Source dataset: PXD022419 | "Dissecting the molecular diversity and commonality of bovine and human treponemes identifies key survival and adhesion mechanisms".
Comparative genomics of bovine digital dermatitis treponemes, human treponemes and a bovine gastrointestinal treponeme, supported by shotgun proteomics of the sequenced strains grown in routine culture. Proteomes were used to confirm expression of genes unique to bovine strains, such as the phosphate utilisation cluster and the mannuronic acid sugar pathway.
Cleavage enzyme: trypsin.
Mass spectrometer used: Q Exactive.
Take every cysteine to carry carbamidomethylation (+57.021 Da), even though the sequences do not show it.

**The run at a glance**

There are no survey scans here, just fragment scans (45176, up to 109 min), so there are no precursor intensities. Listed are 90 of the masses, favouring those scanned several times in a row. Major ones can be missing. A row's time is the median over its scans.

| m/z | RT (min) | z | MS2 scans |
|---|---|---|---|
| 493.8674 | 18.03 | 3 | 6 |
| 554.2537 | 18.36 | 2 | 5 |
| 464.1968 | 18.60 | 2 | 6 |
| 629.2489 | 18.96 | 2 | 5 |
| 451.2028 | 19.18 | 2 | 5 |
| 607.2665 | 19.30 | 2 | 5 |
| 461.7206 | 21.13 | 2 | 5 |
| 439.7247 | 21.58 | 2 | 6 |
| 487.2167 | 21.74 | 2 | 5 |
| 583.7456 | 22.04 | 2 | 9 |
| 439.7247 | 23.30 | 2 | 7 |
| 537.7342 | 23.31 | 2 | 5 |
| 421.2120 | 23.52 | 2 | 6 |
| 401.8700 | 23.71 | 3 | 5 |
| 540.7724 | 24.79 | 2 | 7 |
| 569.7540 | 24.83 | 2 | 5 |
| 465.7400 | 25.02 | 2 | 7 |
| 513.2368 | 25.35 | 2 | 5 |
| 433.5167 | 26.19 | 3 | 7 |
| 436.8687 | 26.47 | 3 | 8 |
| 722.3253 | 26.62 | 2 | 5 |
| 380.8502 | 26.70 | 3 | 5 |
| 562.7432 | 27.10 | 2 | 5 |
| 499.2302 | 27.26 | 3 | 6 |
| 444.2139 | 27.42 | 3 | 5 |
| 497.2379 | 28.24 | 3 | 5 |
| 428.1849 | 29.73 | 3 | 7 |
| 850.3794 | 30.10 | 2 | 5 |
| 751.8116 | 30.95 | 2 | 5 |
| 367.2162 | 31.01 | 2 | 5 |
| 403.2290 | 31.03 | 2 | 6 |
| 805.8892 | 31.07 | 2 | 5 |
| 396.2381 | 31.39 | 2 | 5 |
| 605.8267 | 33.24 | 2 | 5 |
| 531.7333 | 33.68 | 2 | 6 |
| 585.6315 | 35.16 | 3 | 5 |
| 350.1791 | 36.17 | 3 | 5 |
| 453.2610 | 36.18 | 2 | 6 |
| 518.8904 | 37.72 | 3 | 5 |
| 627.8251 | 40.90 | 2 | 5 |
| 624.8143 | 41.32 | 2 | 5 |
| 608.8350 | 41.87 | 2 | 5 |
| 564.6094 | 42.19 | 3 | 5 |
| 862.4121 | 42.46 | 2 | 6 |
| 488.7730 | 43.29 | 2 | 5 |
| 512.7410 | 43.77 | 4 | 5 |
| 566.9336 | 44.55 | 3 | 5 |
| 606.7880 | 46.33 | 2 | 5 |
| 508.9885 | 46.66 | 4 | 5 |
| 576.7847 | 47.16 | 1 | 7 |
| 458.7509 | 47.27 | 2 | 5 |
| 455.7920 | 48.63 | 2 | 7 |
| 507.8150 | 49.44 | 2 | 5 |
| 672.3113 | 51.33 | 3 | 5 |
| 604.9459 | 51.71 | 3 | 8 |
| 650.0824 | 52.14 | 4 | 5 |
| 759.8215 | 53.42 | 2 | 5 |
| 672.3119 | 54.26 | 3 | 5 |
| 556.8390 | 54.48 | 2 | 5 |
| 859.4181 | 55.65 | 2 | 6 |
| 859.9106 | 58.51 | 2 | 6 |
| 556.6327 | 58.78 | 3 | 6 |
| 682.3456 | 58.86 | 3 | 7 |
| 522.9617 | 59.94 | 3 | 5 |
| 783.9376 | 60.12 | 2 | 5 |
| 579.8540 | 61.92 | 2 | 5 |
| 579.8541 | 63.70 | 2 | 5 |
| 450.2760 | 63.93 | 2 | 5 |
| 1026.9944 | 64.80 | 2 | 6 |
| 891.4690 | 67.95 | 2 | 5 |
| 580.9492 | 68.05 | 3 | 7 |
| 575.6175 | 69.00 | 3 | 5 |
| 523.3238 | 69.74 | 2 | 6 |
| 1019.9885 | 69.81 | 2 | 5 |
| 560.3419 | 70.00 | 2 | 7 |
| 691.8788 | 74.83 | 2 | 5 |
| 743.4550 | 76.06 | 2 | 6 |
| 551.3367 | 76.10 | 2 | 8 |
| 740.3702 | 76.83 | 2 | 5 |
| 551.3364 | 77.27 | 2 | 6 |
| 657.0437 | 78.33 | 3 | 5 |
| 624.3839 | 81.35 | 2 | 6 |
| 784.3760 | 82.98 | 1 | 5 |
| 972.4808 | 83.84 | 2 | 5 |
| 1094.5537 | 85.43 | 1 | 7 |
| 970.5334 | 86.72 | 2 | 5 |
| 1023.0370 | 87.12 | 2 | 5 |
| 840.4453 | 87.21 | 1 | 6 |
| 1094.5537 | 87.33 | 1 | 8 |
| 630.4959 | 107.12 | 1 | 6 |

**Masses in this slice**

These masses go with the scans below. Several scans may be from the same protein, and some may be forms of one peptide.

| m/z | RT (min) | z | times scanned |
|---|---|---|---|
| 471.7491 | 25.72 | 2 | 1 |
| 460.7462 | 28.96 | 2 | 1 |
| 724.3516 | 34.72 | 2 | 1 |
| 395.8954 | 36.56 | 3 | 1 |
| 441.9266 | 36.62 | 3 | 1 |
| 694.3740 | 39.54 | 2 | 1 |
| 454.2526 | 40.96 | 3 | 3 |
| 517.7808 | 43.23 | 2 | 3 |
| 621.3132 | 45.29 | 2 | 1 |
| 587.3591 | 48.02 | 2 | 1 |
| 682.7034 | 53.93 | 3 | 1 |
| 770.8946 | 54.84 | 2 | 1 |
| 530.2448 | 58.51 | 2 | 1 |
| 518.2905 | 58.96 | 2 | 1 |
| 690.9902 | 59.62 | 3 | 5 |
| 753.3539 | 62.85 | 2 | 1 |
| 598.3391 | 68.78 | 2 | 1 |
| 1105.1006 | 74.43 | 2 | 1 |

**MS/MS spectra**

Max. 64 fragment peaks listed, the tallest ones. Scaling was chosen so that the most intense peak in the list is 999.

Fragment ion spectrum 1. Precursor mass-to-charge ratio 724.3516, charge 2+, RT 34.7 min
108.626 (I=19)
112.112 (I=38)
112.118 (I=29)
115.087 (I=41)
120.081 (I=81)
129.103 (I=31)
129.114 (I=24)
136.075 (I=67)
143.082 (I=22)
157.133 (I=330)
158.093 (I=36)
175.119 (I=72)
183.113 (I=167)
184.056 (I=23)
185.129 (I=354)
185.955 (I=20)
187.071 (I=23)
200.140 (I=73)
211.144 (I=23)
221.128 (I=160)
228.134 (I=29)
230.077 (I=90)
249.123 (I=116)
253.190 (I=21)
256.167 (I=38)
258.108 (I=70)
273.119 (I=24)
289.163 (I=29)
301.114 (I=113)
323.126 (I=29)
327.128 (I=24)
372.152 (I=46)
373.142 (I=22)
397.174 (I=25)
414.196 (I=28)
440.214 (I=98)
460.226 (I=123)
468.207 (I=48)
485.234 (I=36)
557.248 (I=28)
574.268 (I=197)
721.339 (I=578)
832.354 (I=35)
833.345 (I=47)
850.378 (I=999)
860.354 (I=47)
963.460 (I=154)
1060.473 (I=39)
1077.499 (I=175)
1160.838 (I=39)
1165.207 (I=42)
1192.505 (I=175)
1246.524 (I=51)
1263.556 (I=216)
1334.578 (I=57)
Peak identities: y1 +R = 175.119; y2 +N = 289.163; y4 +GN = 460.226; y5 +N = 574.268; y6 +F = 721.339; y7 +E = 850.378; y8 +I = 963.460; y9 +N = 1077.499; y11 +AD = 1263.556; b2 +IA = 185.129; b3 +A = 256.167; b5 +DN = 485.234; y1-NH3 = 158.093; y5-NH3 = 557.248; y7-H2O = 832.354; y7-NH3 = 833.345; y9-NH3 = 1060.473; y11-NH3 = 1246.524; b5-NH3 = 468.207; a2 = 157.133; int(AA-CO) = 115.087; int(AA) = 143.082; int(AD) = 187.071; int(NI-CO) = 200.140; int(NI) = 228.134; int(DN) = 230.077; int(AAD) = 258.108; int(ADN) = 301.114; int(AADN) = 372.152; int(ADNI) = 414.196; immonium F = 120.081; immonium R = 129.114
Peptide candidates:
1) IAADNIEFNGNNR, probability 0.99
From: Carboxypeptidase regulatory-like domain-containing protein (TPE_0365, S6A2P8, Treponema pedis)

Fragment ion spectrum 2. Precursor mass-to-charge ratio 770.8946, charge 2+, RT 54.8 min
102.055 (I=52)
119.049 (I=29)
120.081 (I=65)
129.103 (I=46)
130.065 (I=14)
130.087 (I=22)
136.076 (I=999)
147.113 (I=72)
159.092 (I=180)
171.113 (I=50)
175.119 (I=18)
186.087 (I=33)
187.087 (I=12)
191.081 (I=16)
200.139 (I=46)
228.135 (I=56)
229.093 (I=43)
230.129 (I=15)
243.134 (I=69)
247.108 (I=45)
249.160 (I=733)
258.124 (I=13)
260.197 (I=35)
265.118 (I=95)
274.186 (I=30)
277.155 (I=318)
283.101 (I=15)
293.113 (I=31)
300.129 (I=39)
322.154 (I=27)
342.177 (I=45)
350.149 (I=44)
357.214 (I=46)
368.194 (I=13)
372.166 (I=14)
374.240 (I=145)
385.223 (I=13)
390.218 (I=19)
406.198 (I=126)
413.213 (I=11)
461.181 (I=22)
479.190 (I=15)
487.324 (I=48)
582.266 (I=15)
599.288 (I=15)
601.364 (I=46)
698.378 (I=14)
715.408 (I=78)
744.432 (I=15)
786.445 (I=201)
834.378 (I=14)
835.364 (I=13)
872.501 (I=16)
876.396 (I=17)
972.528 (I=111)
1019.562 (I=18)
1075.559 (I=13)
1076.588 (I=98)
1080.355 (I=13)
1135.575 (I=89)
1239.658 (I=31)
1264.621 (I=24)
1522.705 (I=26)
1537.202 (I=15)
Peak identities: y1 +K = 147.113; y2 +L = 260.197; y3 +N = 374.240; y4 +I = 487.324; y5 +N = 601.364; y6 +N = 715.408; y7 +A = 786.445; y8 +W = 972.528; y10 +EY = 1264.621; b2 +YL = 277.155; b3 +E = 406.198; y1-H2O = 129.103; y1-NH3 = 130.087; y3-NH3 = 357.214; y6-NH3 = 698.378; a2 = 249.160; int(AN) = 186.087; int(NI-CO) = 200.139; int(NI) = 228.135; int(NN) = 229.093; int(WA-CO) = 230.129; int(LE) = 243.134; int(WA) = 258.124; int(EY-CO) = 265.118; int(EY) = 293.113; int(ANN) = 300.129; int(YW-CO) = 322.154; int(NNI) = 342.177; int(YW) = 350.149; int(WAN) = 372.166; int(ANNI) = 413.213; int(EYW-H2O) = 461.181; int(EYW) = 479.190; immonium E = 102.055; immonium Y = 136.076; immonium W = 159.092
Peptide candidates:
1) YLEYWANNINLK, probability 0.99
From: Carboxypeptidase regulatory-like domain-containing protein (TPE_0365, S6A2P8, Treponema pedis)

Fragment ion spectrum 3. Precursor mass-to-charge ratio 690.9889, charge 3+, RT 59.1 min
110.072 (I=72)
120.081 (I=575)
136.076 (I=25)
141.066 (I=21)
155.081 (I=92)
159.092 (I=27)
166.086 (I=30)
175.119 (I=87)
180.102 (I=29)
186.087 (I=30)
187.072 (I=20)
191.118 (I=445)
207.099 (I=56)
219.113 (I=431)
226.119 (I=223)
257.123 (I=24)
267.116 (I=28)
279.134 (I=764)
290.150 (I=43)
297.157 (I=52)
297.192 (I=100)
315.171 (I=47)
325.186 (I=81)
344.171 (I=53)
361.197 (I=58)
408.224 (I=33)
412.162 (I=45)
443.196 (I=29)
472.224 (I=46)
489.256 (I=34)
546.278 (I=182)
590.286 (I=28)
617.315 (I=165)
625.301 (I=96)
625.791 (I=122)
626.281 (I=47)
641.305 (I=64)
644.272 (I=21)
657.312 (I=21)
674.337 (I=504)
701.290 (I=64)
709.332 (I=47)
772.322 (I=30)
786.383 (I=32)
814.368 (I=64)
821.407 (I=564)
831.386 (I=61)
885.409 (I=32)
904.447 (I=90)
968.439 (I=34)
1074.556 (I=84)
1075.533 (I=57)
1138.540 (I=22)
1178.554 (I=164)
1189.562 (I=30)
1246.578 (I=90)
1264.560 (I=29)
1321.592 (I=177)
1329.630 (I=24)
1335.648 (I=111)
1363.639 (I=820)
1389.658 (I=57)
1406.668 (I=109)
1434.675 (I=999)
Peak identities: no assignments
Peptide candidates: no reliable match

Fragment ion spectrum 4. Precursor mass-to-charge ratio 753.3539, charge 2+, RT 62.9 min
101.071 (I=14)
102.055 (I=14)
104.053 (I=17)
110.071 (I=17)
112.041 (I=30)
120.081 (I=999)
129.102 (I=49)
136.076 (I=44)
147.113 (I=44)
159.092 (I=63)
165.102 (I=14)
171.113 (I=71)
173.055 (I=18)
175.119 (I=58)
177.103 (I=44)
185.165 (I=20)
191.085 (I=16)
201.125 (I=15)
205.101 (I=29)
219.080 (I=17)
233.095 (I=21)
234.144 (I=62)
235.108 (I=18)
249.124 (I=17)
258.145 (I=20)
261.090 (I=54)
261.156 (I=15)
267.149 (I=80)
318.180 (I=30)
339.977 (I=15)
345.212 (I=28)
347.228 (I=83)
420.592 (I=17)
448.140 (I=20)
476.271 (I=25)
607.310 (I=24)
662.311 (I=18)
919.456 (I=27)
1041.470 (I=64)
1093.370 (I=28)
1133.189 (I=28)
Peak identities: y1 +K = 147.113; y2 +S = 234.144; y3 +I = 347.228; y4 +E = 476.271; y5 +M = 607.310; b2 +LG = 171.113; b3 +F = 318.180; y1-H2O = 129.102; int(SM-CO) = 191.085; int(IS) = 201.125; int(SM) = 219.080; int(ME-CO) = 233.095; int(FS) = 235.108; int(ME) = 261.090; immonium E = 102.055; immonium M = 104.053; immonium F = 120.081
Peptide candidates:
1) LGFFSSMEMEISK, probability 0.99
From: Carboxypeptidase regulatory-like domain-containing protein (TPE_0365, S6A2P8, Treponema pedis)

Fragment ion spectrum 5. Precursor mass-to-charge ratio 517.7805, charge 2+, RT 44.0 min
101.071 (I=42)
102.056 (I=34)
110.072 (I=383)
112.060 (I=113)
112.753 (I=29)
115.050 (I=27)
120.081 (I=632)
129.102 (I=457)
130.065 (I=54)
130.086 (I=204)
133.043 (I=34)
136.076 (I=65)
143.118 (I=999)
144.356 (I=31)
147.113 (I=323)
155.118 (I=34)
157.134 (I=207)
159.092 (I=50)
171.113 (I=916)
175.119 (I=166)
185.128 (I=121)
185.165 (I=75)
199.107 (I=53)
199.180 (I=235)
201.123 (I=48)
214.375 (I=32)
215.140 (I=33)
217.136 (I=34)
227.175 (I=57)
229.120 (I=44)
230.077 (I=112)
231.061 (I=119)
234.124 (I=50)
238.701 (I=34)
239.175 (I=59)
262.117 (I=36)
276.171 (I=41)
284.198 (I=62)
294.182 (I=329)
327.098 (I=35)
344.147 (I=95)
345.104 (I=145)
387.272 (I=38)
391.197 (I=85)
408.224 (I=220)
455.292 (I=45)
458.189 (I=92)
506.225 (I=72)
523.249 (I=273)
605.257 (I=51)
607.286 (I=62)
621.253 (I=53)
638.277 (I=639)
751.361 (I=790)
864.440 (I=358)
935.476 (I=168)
Peak identities: y1 +K = 147.113; y2 +F = 294.182; y3 +N = 408.224; y4 +D = 523.249; y5 +D = 638.277; y6 +L = 751.361; y7 +L = 864.440; y8 +A = 935.476; b2 +VA = 171.113; b3 +L = 284.198; y1-H2O = 129.102; y1-NH3 = 130.086; y2-H2O = 276.171; y3-NH3 = 391.197; y4-NH3 = 506.225; y5-NH3 = 621.253; a2 = 143.118; int(AL-CO) = 157.134; int(AL) = 185.128; int(LL-CO) = 199.180; int(LD-CO) = 201.123; int(LL) = 227.175; int(LD) = 229.120; int(DN) = 230.077; int(DD) = 231.061; int(NF-CO) = 234.124; int(NF) = 262.117; int(LDD) = 344.147; int(DDN) = 345.104; int(LDDN) = 458.189; immonium F = 120.081
Peptide candidates:
1) VALLDDNFK, probability 0.99
From: Carboxypeptidase regulatory-like domain-containing protein (TPE_0365, S6A2P8, Treponema pedis)

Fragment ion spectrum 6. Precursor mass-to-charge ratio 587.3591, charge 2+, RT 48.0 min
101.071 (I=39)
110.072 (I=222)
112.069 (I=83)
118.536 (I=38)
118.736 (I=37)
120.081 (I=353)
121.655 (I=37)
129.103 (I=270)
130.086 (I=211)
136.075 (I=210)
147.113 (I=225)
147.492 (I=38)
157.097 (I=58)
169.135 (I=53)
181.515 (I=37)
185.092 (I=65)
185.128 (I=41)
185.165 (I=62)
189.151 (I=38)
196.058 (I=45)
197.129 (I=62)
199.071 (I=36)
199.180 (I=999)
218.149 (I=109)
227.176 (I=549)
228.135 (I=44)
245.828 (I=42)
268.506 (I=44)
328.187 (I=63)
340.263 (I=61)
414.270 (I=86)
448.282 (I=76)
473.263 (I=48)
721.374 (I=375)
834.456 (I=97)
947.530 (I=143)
Peak identities: y1 +K = 147.113; y7 = 721.374; y8 +I = 834.456; y9 +I = 947.530; b2 +II = 227.176; b3 +I = 340.263; y1-H2O = 129.103; y1-NH3 = 130.086; a2 = 199.180
Peptide candidates:
1) IIIIGTSDLTK, probability 0.75
From: TetR family transcriptional regulator (TPE_0904, S5ZTC6, Treponema pedis), if the peptide is right

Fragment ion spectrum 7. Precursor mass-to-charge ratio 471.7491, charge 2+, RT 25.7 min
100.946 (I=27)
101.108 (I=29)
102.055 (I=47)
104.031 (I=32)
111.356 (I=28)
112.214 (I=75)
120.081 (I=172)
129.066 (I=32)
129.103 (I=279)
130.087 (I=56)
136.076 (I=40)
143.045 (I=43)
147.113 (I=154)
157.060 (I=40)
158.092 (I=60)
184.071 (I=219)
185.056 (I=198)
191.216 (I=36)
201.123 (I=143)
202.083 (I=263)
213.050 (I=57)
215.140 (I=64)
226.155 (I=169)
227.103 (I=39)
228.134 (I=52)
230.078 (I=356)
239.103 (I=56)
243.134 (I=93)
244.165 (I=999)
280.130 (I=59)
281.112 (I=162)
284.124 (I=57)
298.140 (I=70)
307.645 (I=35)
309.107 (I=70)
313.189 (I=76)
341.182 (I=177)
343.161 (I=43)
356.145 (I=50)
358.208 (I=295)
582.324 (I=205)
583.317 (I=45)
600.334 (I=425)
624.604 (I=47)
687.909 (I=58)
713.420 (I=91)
Peak identities: y1 +K = 147.113; y2 +P = 244.165; y3 +N = 358.208; y5 +EI = 600.334; y6 +I = 713.420; b2 +ND = 230.078; b3 +I = 343.161; y1-H2O = 129.103; y1-NH3 = 130.087; y2-H2O = 226.155; y3-NH3 = 341.182; y5-H2O = 582.324; b2-NH3 = 213.050; a2 = 202.083; int(IE-CO) = 215.140; int(IN) = 228.134; int(IE) = 243.134; immonium K = 101.108; immonium E = 102.055
Peptide candidates:
1) NDIEINPK, probability 0.99
From: Carboxypeptidase regulatory-like domain-containing protein (TPE_0365, S6A2P8, Treponema pedis)

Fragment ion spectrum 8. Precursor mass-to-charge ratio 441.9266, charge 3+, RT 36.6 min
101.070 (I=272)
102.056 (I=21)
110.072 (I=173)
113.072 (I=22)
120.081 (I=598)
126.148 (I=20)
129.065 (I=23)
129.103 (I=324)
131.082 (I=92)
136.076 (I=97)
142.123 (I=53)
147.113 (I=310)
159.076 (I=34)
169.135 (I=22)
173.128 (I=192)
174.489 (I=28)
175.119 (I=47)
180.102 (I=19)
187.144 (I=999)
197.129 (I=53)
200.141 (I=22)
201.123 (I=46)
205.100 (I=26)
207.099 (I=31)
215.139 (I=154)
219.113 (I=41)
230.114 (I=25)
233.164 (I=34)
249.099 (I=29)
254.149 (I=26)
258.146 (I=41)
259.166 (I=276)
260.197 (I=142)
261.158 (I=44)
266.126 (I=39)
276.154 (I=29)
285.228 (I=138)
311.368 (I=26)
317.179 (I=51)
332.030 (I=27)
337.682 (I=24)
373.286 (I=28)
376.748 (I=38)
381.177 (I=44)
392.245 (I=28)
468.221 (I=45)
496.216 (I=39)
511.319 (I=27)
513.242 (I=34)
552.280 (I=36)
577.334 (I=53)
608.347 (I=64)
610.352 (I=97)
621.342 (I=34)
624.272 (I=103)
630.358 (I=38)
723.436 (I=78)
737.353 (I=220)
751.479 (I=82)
Peak identities: y1 +K = 147.113; y2 +L = 260.197; y3++ +I = 187.144; y6 +HQL = 751.479; b2 +TL = 215.139; y1-H2O = 129.103; b2-H2O = 197.129; b3-H2O = 254.149; int(GAT) = 230.114; int(TEHQ) = 496.216; immonium Q = 101.070; immonium E = 102.056; immonium H = 110.072
Peptide candidates:
1) TLGATEHQLILK, probability 0.90
From: ABC transporter permease (TPE_0935, S6A3C2, Treponema pedis)

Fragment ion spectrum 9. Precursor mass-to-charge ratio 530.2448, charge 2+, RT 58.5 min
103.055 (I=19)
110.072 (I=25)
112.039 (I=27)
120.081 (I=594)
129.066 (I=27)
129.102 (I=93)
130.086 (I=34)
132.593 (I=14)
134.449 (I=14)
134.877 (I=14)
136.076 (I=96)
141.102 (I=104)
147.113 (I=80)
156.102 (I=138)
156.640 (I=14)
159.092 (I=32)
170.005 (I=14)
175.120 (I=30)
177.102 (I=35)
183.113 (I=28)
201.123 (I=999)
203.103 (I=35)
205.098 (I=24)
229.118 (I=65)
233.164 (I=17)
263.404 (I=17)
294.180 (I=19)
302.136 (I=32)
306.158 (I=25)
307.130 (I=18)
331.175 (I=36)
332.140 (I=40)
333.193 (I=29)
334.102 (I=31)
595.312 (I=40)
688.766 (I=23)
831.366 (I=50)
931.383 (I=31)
Peak identities: no assignments
Peptide candidates: not identified

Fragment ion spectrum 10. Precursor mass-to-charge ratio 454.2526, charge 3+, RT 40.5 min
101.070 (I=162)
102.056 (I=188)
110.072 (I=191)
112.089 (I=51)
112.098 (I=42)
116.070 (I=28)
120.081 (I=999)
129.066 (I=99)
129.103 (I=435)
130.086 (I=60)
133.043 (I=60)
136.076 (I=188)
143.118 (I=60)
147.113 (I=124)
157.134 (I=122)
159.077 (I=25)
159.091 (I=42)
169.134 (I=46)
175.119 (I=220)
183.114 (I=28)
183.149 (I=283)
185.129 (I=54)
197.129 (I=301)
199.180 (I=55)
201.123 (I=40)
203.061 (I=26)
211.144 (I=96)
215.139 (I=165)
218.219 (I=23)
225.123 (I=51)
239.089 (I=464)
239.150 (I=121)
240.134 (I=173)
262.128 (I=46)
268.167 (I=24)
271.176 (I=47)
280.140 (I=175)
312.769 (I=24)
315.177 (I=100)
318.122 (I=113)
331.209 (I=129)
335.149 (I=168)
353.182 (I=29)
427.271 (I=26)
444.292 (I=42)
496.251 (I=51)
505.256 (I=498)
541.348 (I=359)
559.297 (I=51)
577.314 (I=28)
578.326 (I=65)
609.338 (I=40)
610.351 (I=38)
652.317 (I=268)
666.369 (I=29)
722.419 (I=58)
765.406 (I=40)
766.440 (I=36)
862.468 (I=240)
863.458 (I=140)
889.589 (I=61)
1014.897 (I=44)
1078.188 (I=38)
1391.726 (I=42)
Peak identities: y1 +R = 175.119; y2 +C = 335.149; y4 +GI = 505.256; y5 +F = 652.317; y6 +I = 765.406; y7 +P = 862.468; y2-NH3 = 318.122; b2-H2O = 225.123; b3-H2O = 353.182; b5-H2O = 578.326; a1 = 102.056; a2 = 215.139; immonium Q = 101.070; immonium F = 120.081; immonium C(cam) = 133.043
Peptide candidates:
1) EIQKPIFGICR, probability 0.99
From: gamma-glutamyl-gamma-aminobutyrate hydrolase (TPE_1543, S6A055, Treponema pedis)

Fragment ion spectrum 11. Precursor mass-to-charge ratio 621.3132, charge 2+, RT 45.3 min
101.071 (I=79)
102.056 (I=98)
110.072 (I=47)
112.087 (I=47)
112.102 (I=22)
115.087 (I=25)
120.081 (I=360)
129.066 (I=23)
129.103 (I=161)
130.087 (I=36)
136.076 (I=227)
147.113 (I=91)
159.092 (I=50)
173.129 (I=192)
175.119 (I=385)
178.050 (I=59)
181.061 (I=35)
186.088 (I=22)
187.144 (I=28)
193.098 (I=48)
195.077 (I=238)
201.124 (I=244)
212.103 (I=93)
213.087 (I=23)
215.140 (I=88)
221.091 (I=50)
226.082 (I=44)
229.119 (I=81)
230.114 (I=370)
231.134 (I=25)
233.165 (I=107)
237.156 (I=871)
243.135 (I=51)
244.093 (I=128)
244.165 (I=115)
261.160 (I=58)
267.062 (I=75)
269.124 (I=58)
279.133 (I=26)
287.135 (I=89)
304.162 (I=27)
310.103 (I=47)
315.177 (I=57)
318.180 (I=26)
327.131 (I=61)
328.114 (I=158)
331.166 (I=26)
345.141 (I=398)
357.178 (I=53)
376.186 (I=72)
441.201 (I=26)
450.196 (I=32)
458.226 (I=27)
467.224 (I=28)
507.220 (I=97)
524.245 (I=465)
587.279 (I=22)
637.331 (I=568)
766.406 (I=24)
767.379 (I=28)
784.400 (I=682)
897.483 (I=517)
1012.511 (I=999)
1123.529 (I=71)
Peak identities: y1 +R = 175.119; y2 +E = 304.162; y3 +Y = 467.224; y4 +G = 524.245; y5 +I = 637.331; y6 +F = 784.400; y7 +L = 897.483; y8 +D = 1012.511; b2 +TQ = 230.114; b3 +D = 345.141; b4 +L = 458.226; y2-NH3 = 287.135; y3-NH3 = 450.196; y4-NH3 = 507.220; y6-NH3 = 767.379; b2-H2O = 212.103; b2-NH3 = 213.087; b3-H2O = 327.131; b3-NH3 = 328.114; b4-NH3 = 441.201; b5-H2O = 587.279; int(GY-CO) = 193.098; int(DL-CO) = 201.124; int(GY) = 221.091; int(DL) = 229.119; int(LF-CO) = 233.165; int(QD) = 244.093; int(LF) = 261.160; int(FIG) = 318.180; int(QDL) = 357.178; int(DLF) = 376.186; immonium Q = 101.071; immonium E = 102.056; immonium R-NH3 = 112.087; immonium F = 120.081; immonium Y = 136.076
Peptide candidates:
1) TQDLFIGYER, probability 0.99
From: gamma-glutamyl-gamma-aminobutyrate hydrolase (TPE_1543, S6A055, Treponema pedis)

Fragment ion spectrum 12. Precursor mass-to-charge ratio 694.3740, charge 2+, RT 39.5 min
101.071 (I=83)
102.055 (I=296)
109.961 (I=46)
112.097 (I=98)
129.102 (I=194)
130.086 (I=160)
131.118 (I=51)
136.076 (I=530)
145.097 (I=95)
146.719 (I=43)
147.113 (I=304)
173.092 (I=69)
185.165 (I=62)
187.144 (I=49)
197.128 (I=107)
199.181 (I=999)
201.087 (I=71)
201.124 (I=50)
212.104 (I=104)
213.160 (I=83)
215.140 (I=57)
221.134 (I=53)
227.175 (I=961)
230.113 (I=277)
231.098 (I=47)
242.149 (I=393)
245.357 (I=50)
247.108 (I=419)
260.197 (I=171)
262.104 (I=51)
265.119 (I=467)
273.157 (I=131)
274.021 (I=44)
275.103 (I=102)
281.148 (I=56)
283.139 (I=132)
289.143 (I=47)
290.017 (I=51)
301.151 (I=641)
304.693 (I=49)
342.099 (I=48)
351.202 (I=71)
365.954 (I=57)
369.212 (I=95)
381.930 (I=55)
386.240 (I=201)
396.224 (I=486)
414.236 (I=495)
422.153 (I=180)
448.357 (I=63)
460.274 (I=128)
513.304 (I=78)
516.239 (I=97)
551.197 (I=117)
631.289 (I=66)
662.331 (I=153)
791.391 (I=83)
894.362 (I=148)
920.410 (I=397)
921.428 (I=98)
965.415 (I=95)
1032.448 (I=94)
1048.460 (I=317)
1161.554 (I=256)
Peak identities: y1 +K = 147.113; y2 +L = 260.197; y4 +AE = 460.274; y6 +SD = 662.331; y7 +E = 791.391; y8 +E = 920.410; y9 +Q = 1048.460; y10 +I = 1161.554; b2 +IL = 227.175; y1-H2O = 129.102; y1-NH3 = 130.086; y9-NH3++ = 516.239; a2 = 199.181; immonium Q = 101.071; immonium E = 102.055
Peptide candidates:
1) ILIQEESDAELK, probability 0.99
From: Peptide chain release factor 1 (prfA, S6A8L2, Treponema pedis)

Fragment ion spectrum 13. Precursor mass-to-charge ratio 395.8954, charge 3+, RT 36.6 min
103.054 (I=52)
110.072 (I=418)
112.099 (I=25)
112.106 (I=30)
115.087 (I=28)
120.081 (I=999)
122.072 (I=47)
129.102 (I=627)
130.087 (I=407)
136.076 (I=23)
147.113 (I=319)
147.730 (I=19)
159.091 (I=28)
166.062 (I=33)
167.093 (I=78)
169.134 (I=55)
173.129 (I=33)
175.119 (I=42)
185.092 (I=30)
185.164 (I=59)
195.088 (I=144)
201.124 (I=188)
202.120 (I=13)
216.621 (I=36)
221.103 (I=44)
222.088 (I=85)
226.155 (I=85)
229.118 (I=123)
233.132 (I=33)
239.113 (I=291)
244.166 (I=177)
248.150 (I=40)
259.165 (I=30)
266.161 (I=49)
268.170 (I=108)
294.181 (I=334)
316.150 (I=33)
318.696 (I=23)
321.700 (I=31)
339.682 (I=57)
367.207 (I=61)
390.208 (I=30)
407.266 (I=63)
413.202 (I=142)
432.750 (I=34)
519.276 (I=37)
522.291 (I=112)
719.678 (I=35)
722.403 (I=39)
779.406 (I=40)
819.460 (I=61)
Peak identities: y1 +K = 147.113; y2 +F = 294.181; y3 +L = 407.266; y4 +D = 522.291; y6 +SL = 722.403; y7 +P = 819.460; b2 +TH = 239.113; b3 +K = 367.207; b7 = 779.406; b7++ = 390.208; y1-H2O = 129.102; y1-NH3 = 130.087; b2-H2O = 221.103; int(SL-CO) = 173.129; int(PS) = 185.092; int(SL) = 201.124; int(KP) = 226.155; int(LD) = 229.118; int(HK) = 266.161; int(SLD) = 316.150; int(PSLD) = 413.202; immonium H = 110.072; immonium F = 120.081
Peptide candidates:
1) THKPSLDLFK, probability 0.90
From: gamma-glutamyl-gamma-aminobutyrate hydrolase (TPE_1543, S6A055, Treponema pedis)

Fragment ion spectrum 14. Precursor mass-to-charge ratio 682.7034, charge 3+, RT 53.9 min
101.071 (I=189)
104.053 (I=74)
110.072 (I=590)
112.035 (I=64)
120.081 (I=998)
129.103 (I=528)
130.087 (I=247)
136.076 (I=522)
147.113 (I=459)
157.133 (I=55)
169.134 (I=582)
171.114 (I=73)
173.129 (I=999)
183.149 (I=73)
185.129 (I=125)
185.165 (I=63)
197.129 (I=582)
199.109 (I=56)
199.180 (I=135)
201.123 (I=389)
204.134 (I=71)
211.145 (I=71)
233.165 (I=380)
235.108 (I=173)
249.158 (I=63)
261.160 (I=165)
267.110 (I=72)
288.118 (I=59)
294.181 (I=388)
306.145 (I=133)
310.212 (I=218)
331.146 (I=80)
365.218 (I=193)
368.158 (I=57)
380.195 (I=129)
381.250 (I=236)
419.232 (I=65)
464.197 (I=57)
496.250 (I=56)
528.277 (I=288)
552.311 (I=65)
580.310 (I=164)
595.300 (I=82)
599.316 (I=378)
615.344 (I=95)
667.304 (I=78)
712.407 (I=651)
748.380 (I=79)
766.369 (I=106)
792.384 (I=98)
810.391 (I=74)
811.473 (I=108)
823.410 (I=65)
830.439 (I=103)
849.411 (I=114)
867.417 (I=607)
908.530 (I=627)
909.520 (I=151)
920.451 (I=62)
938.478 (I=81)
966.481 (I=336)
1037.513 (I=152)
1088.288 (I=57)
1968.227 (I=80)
Peak identities: y1 +K = 147.113; y2 +F = 294.181; y3 +A = 365.218; y4 +Y = 528.277; y5 +A = 599.316; y6 +I = 712.407; y7 +V = 811.473; y8 +P = 908.530; b2 +TV = 201.123; b5 +IEH = 580.310; b7 +TE = 810.391; b8 +G = 867.417; b9 +V = 966.481; b10 +A = 1037.513; y1-H2O = 129.103; y1-NH3 = 130.087; b7-H2O = 792.384; b8-H2O = 849.411; a2 = 173.129; a5 = 552.311; int(IA-CO) = 157.133; int(PV-CO) = 169.134; int(VA) = 171.114; int(IA) = 185.129; int(PV) = 197.129; int(TP) = 199.109; int(AY) = 235.108; int(EH) = 267.110; int(TEG) = 288.118; int(AYA) = 306.145; int(PVI) = 310.212; int(EHT) = 368.158; int(IEH) = 380.195; int(PVIA) = 381.250; int(IAYA) = 419.232; immonium H = 110.072; immonium F = 120.081; immonium Y = 136.076
Peptide candidates:
1) TVIEHTEGVATPVIAYAFK, probability 0.99
From: Carboxypeptidase regulatory-like domain-containing protein (TPE_0365, S6A2P8, Treponema pedis)

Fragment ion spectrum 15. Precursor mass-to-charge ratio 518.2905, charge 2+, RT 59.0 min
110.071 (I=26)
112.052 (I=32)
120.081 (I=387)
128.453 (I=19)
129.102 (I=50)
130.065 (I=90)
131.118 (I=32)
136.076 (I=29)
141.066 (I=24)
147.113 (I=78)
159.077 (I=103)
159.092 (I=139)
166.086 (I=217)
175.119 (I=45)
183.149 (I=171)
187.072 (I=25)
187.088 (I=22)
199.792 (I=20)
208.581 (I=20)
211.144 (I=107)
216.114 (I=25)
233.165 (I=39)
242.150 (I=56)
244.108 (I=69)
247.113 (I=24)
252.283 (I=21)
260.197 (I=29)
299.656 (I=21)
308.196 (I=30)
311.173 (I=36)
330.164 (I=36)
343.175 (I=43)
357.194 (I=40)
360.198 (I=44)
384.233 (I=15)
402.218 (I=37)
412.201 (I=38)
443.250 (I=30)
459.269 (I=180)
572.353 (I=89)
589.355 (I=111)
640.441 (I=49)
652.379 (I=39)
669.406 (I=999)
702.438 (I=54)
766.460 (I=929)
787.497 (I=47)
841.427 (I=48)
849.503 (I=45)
Peak identities: y1 +K = 147.113; y2 +I = 260.197; y5 +SEL = 589.355; y6 +I = 702.438; y7 +F = 849.503; b2 +DA = 187.072; y1-H2O = 129.102; a2 = 159.077; immonium F = 120.081
Peptide candidates:
1) DAFISELIK, probability 0.99
From: TetR family transcriptional regulator (TPE_0904, S5ZTC6, Treponema pedis)
Probably mixed in: LQSVGWIPPIVQGR, 3+, precursor 517.30. Ions: y1 = 175.119; b2 = 242.150; y3 = 360.198; y4 = 459.269; y5 = 572.353; y6 = 669.406; y7 = 766.460

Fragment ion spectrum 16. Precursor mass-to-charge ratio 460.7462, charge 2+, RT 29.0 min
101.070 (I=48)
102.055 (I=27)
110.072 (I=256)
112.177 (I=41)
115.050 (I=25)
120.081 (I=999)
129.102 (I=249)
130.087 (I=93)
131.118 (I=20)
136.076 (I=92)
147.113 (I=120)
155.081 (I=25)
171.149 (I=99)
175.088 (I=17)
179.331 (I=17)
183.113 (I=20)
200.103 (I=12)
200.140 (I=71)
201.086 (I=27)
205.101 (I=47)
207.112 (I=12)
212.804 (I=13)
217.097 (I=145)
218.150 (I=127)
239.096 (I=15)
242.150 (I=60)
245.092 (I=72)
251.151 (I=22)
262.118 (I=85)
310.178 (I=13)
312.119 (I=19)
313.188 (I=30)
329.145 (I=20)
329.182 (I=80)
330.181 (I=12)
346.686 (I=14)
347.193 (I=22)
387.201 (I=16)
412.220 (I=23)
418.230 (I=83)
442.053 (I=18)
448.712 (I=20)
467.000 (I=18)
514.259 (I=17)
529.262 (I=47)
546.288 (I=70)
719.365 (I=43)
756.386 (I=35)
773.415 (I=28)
Peak identities: y1 +K = 147.113; y2 +A = 218.150; y3 +E = 347.193; y4 +A = 418.230; y5 +Q = 546.288; y7 +NL = 773.415; b2 +FN = 262.118; y1-H2O = 129.102; y1-NH3 = 130.087; y2-H2O = 200.140; y3-H2O = 329.182; y5-NH3 = 529.262; y7-NH3 = 756.386; b2-NH3 = 245.092; int(QA) = 200.103; int(AE) = 201.086; int(LQ) = 242.150; int(LQA) = 313.188; int(QAE) = 329.145; immonium Q = 101.070; immonium E = 102.055; immonium F = 120.081
Peptide candidates:
1) FNLQAEAK, probability 0.99
From: Carboxypeptidase regulatory-like domain-containing protein (TPE_0365, S6A2P8, Treponema pedis)

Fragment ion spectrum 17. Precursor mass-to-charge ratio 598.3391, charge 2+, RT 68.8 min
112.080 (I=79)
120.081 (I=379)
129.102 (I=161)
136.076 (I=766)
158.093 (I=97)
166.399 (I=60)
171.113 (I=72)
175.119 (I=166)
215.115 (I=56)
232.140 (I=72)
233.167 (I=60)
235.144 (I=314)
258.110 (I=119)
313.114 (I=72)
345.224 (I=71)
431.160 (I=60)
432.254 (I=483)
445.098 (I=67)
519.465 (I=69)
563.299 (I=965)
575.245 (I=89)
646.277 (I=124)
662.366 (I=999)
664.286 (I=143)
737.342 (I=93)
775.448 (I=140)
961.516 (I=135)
Peak identities: no assignments
Peptide candidates: no reliable match

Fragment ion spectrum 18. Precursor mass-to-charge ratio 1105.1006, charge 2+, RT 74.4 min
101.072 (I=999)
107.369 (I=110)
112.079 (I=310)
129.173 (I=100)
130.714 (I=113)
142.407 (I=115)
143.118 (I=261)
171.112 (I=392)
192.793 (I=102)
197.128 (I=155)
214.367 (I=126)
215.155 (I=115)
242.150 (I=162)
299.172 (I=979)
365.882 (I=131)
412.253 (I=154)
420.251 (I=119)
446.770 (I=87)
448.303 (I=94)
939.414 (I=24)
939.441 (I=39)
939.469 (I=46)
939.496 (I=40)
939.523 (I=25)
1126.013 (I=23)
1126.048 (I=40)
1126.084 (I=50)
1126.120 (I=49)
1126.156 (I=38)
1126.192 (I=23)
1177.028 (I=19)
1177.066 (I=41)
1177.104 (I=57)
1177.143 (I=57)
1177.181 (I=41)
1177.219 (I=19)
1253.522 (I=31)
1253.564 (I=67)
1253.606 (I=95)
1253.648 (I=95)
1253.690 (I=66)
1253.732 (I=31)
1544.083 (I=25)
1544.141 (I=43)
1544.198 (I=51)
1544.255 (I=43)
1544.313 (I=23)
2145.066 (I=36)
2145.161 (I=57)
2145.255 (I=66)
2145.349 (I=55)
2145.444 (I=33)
Peak identities: y4 = 420.251; y8 = 939.469; y12 = 1253.648; b2 +GL = 171.112; b3 +Q = 299.172; b4 +I = 412.253; b9-NH3 = 939.523; b13-NH3 = 1253.690; a2 = 143.118; immonium Q = 101.072
Peptide candidates:
1) GLQILNVAFGGSLYQDISSVK, probability 0.50
From: gamma-glutamyl-gamma-aminobutyrate hydrolase (TPE_1543, S6A055, Treponema pedis), if the peptide is right

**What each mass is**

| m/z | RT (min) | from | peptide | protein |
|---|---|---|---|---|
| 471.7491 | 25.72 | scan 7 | NDIEINPK | Carboxypeptidase regulatory-like domain-containing protein (S6A2P8) |
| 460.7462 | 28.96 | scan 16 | FNLQAEAK | Carboxypeptidase regulatory-like domain-containing protein (S6A2P8) |
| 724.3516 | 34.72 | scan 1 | IAADNIEFNGNNR | Carboxypeptidase regulatory-like domain-containing protein (S6A2P8) |
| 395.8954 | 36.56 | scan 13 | THKPSLDLFK | gamma-glutamyl-gamma-aminobutyrate hydrolase (S6A055) |
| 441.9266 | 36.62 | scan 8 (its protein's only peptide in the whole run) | TLGATEHQLILK | ABC transporter permease (S6A3C2) (rests on one peptide) |
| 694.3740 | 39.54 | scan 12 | ILIQEESDAELK | prfA |
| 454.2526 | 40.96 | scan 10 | EIQKPIFGICR | gamma-glutamyl-gamma-aminobutyrate hydrolase (S6A055) |
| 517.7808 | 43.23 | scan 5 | VALLDDNFK | Carboxypeptidase regulatory-like domain-containing protein (S6A2P8) |
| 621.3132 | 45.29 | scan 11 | TQDLFIGYER | gamma-glutamyl-gamma-aminobutyrate hydrolase (S6A055) |
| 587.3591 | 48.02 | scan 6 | IIIIGTSDLTK (uncertain) | TetR family transcriptional regulator (S5ZTC6), if the peptide is right |
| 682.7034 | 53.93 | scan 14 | TVIEHTEGVATPVIAYAFK | Carboxypeptidase regulatory-like domain-containing protein (S6A2P8) |
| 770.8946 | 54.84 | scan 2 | YLEYWANNINLK | Carboxypeptidase regulatory-like domain-containing protein (S6A2P8) |
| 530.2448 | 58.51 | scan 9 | unlabelled | - |
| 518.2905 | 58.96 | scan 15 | DAFISELIK | TetR family transcriptional regulator (S5ZTC6) |
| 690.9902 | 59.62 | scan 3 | unlabelled | - |
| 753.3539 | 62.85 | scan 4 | LGFFSSMEMEISK | Carboxypeptidase regulatory-like domain-containing protein (S6A2P8) |
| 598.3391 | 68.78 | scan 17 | unlabelled | - |
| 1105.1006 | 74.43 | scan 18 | GLQILNVAFGGSLYQDISSVK (uncertain) | gamma-glutamyl-gamma-aminobutyrate hydrolase (S6A055), if the peptide is right |

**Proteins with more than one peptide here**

- Scans 1, 2, 4, 5, 7, 14 and 16: 7 peptides of Carboxypeptidase regulatory-like domain-containing protein (TPE_0365, S6A2P8, Treponema pedis). These scans cover residues 21-29, 42-49, 64-83, 92-104 and 150-181 of its 200 residues.
- Scans 10, 11 and 13: 3 peptides of gamma-glutamyl-gamma-aminobutyrate hydrolase (TPE_1543, S6A055, Treponema pedis). These scans cover residues 17-26, 107-117 and 226-235 of its 242 residues. Scan 18 may belong here too.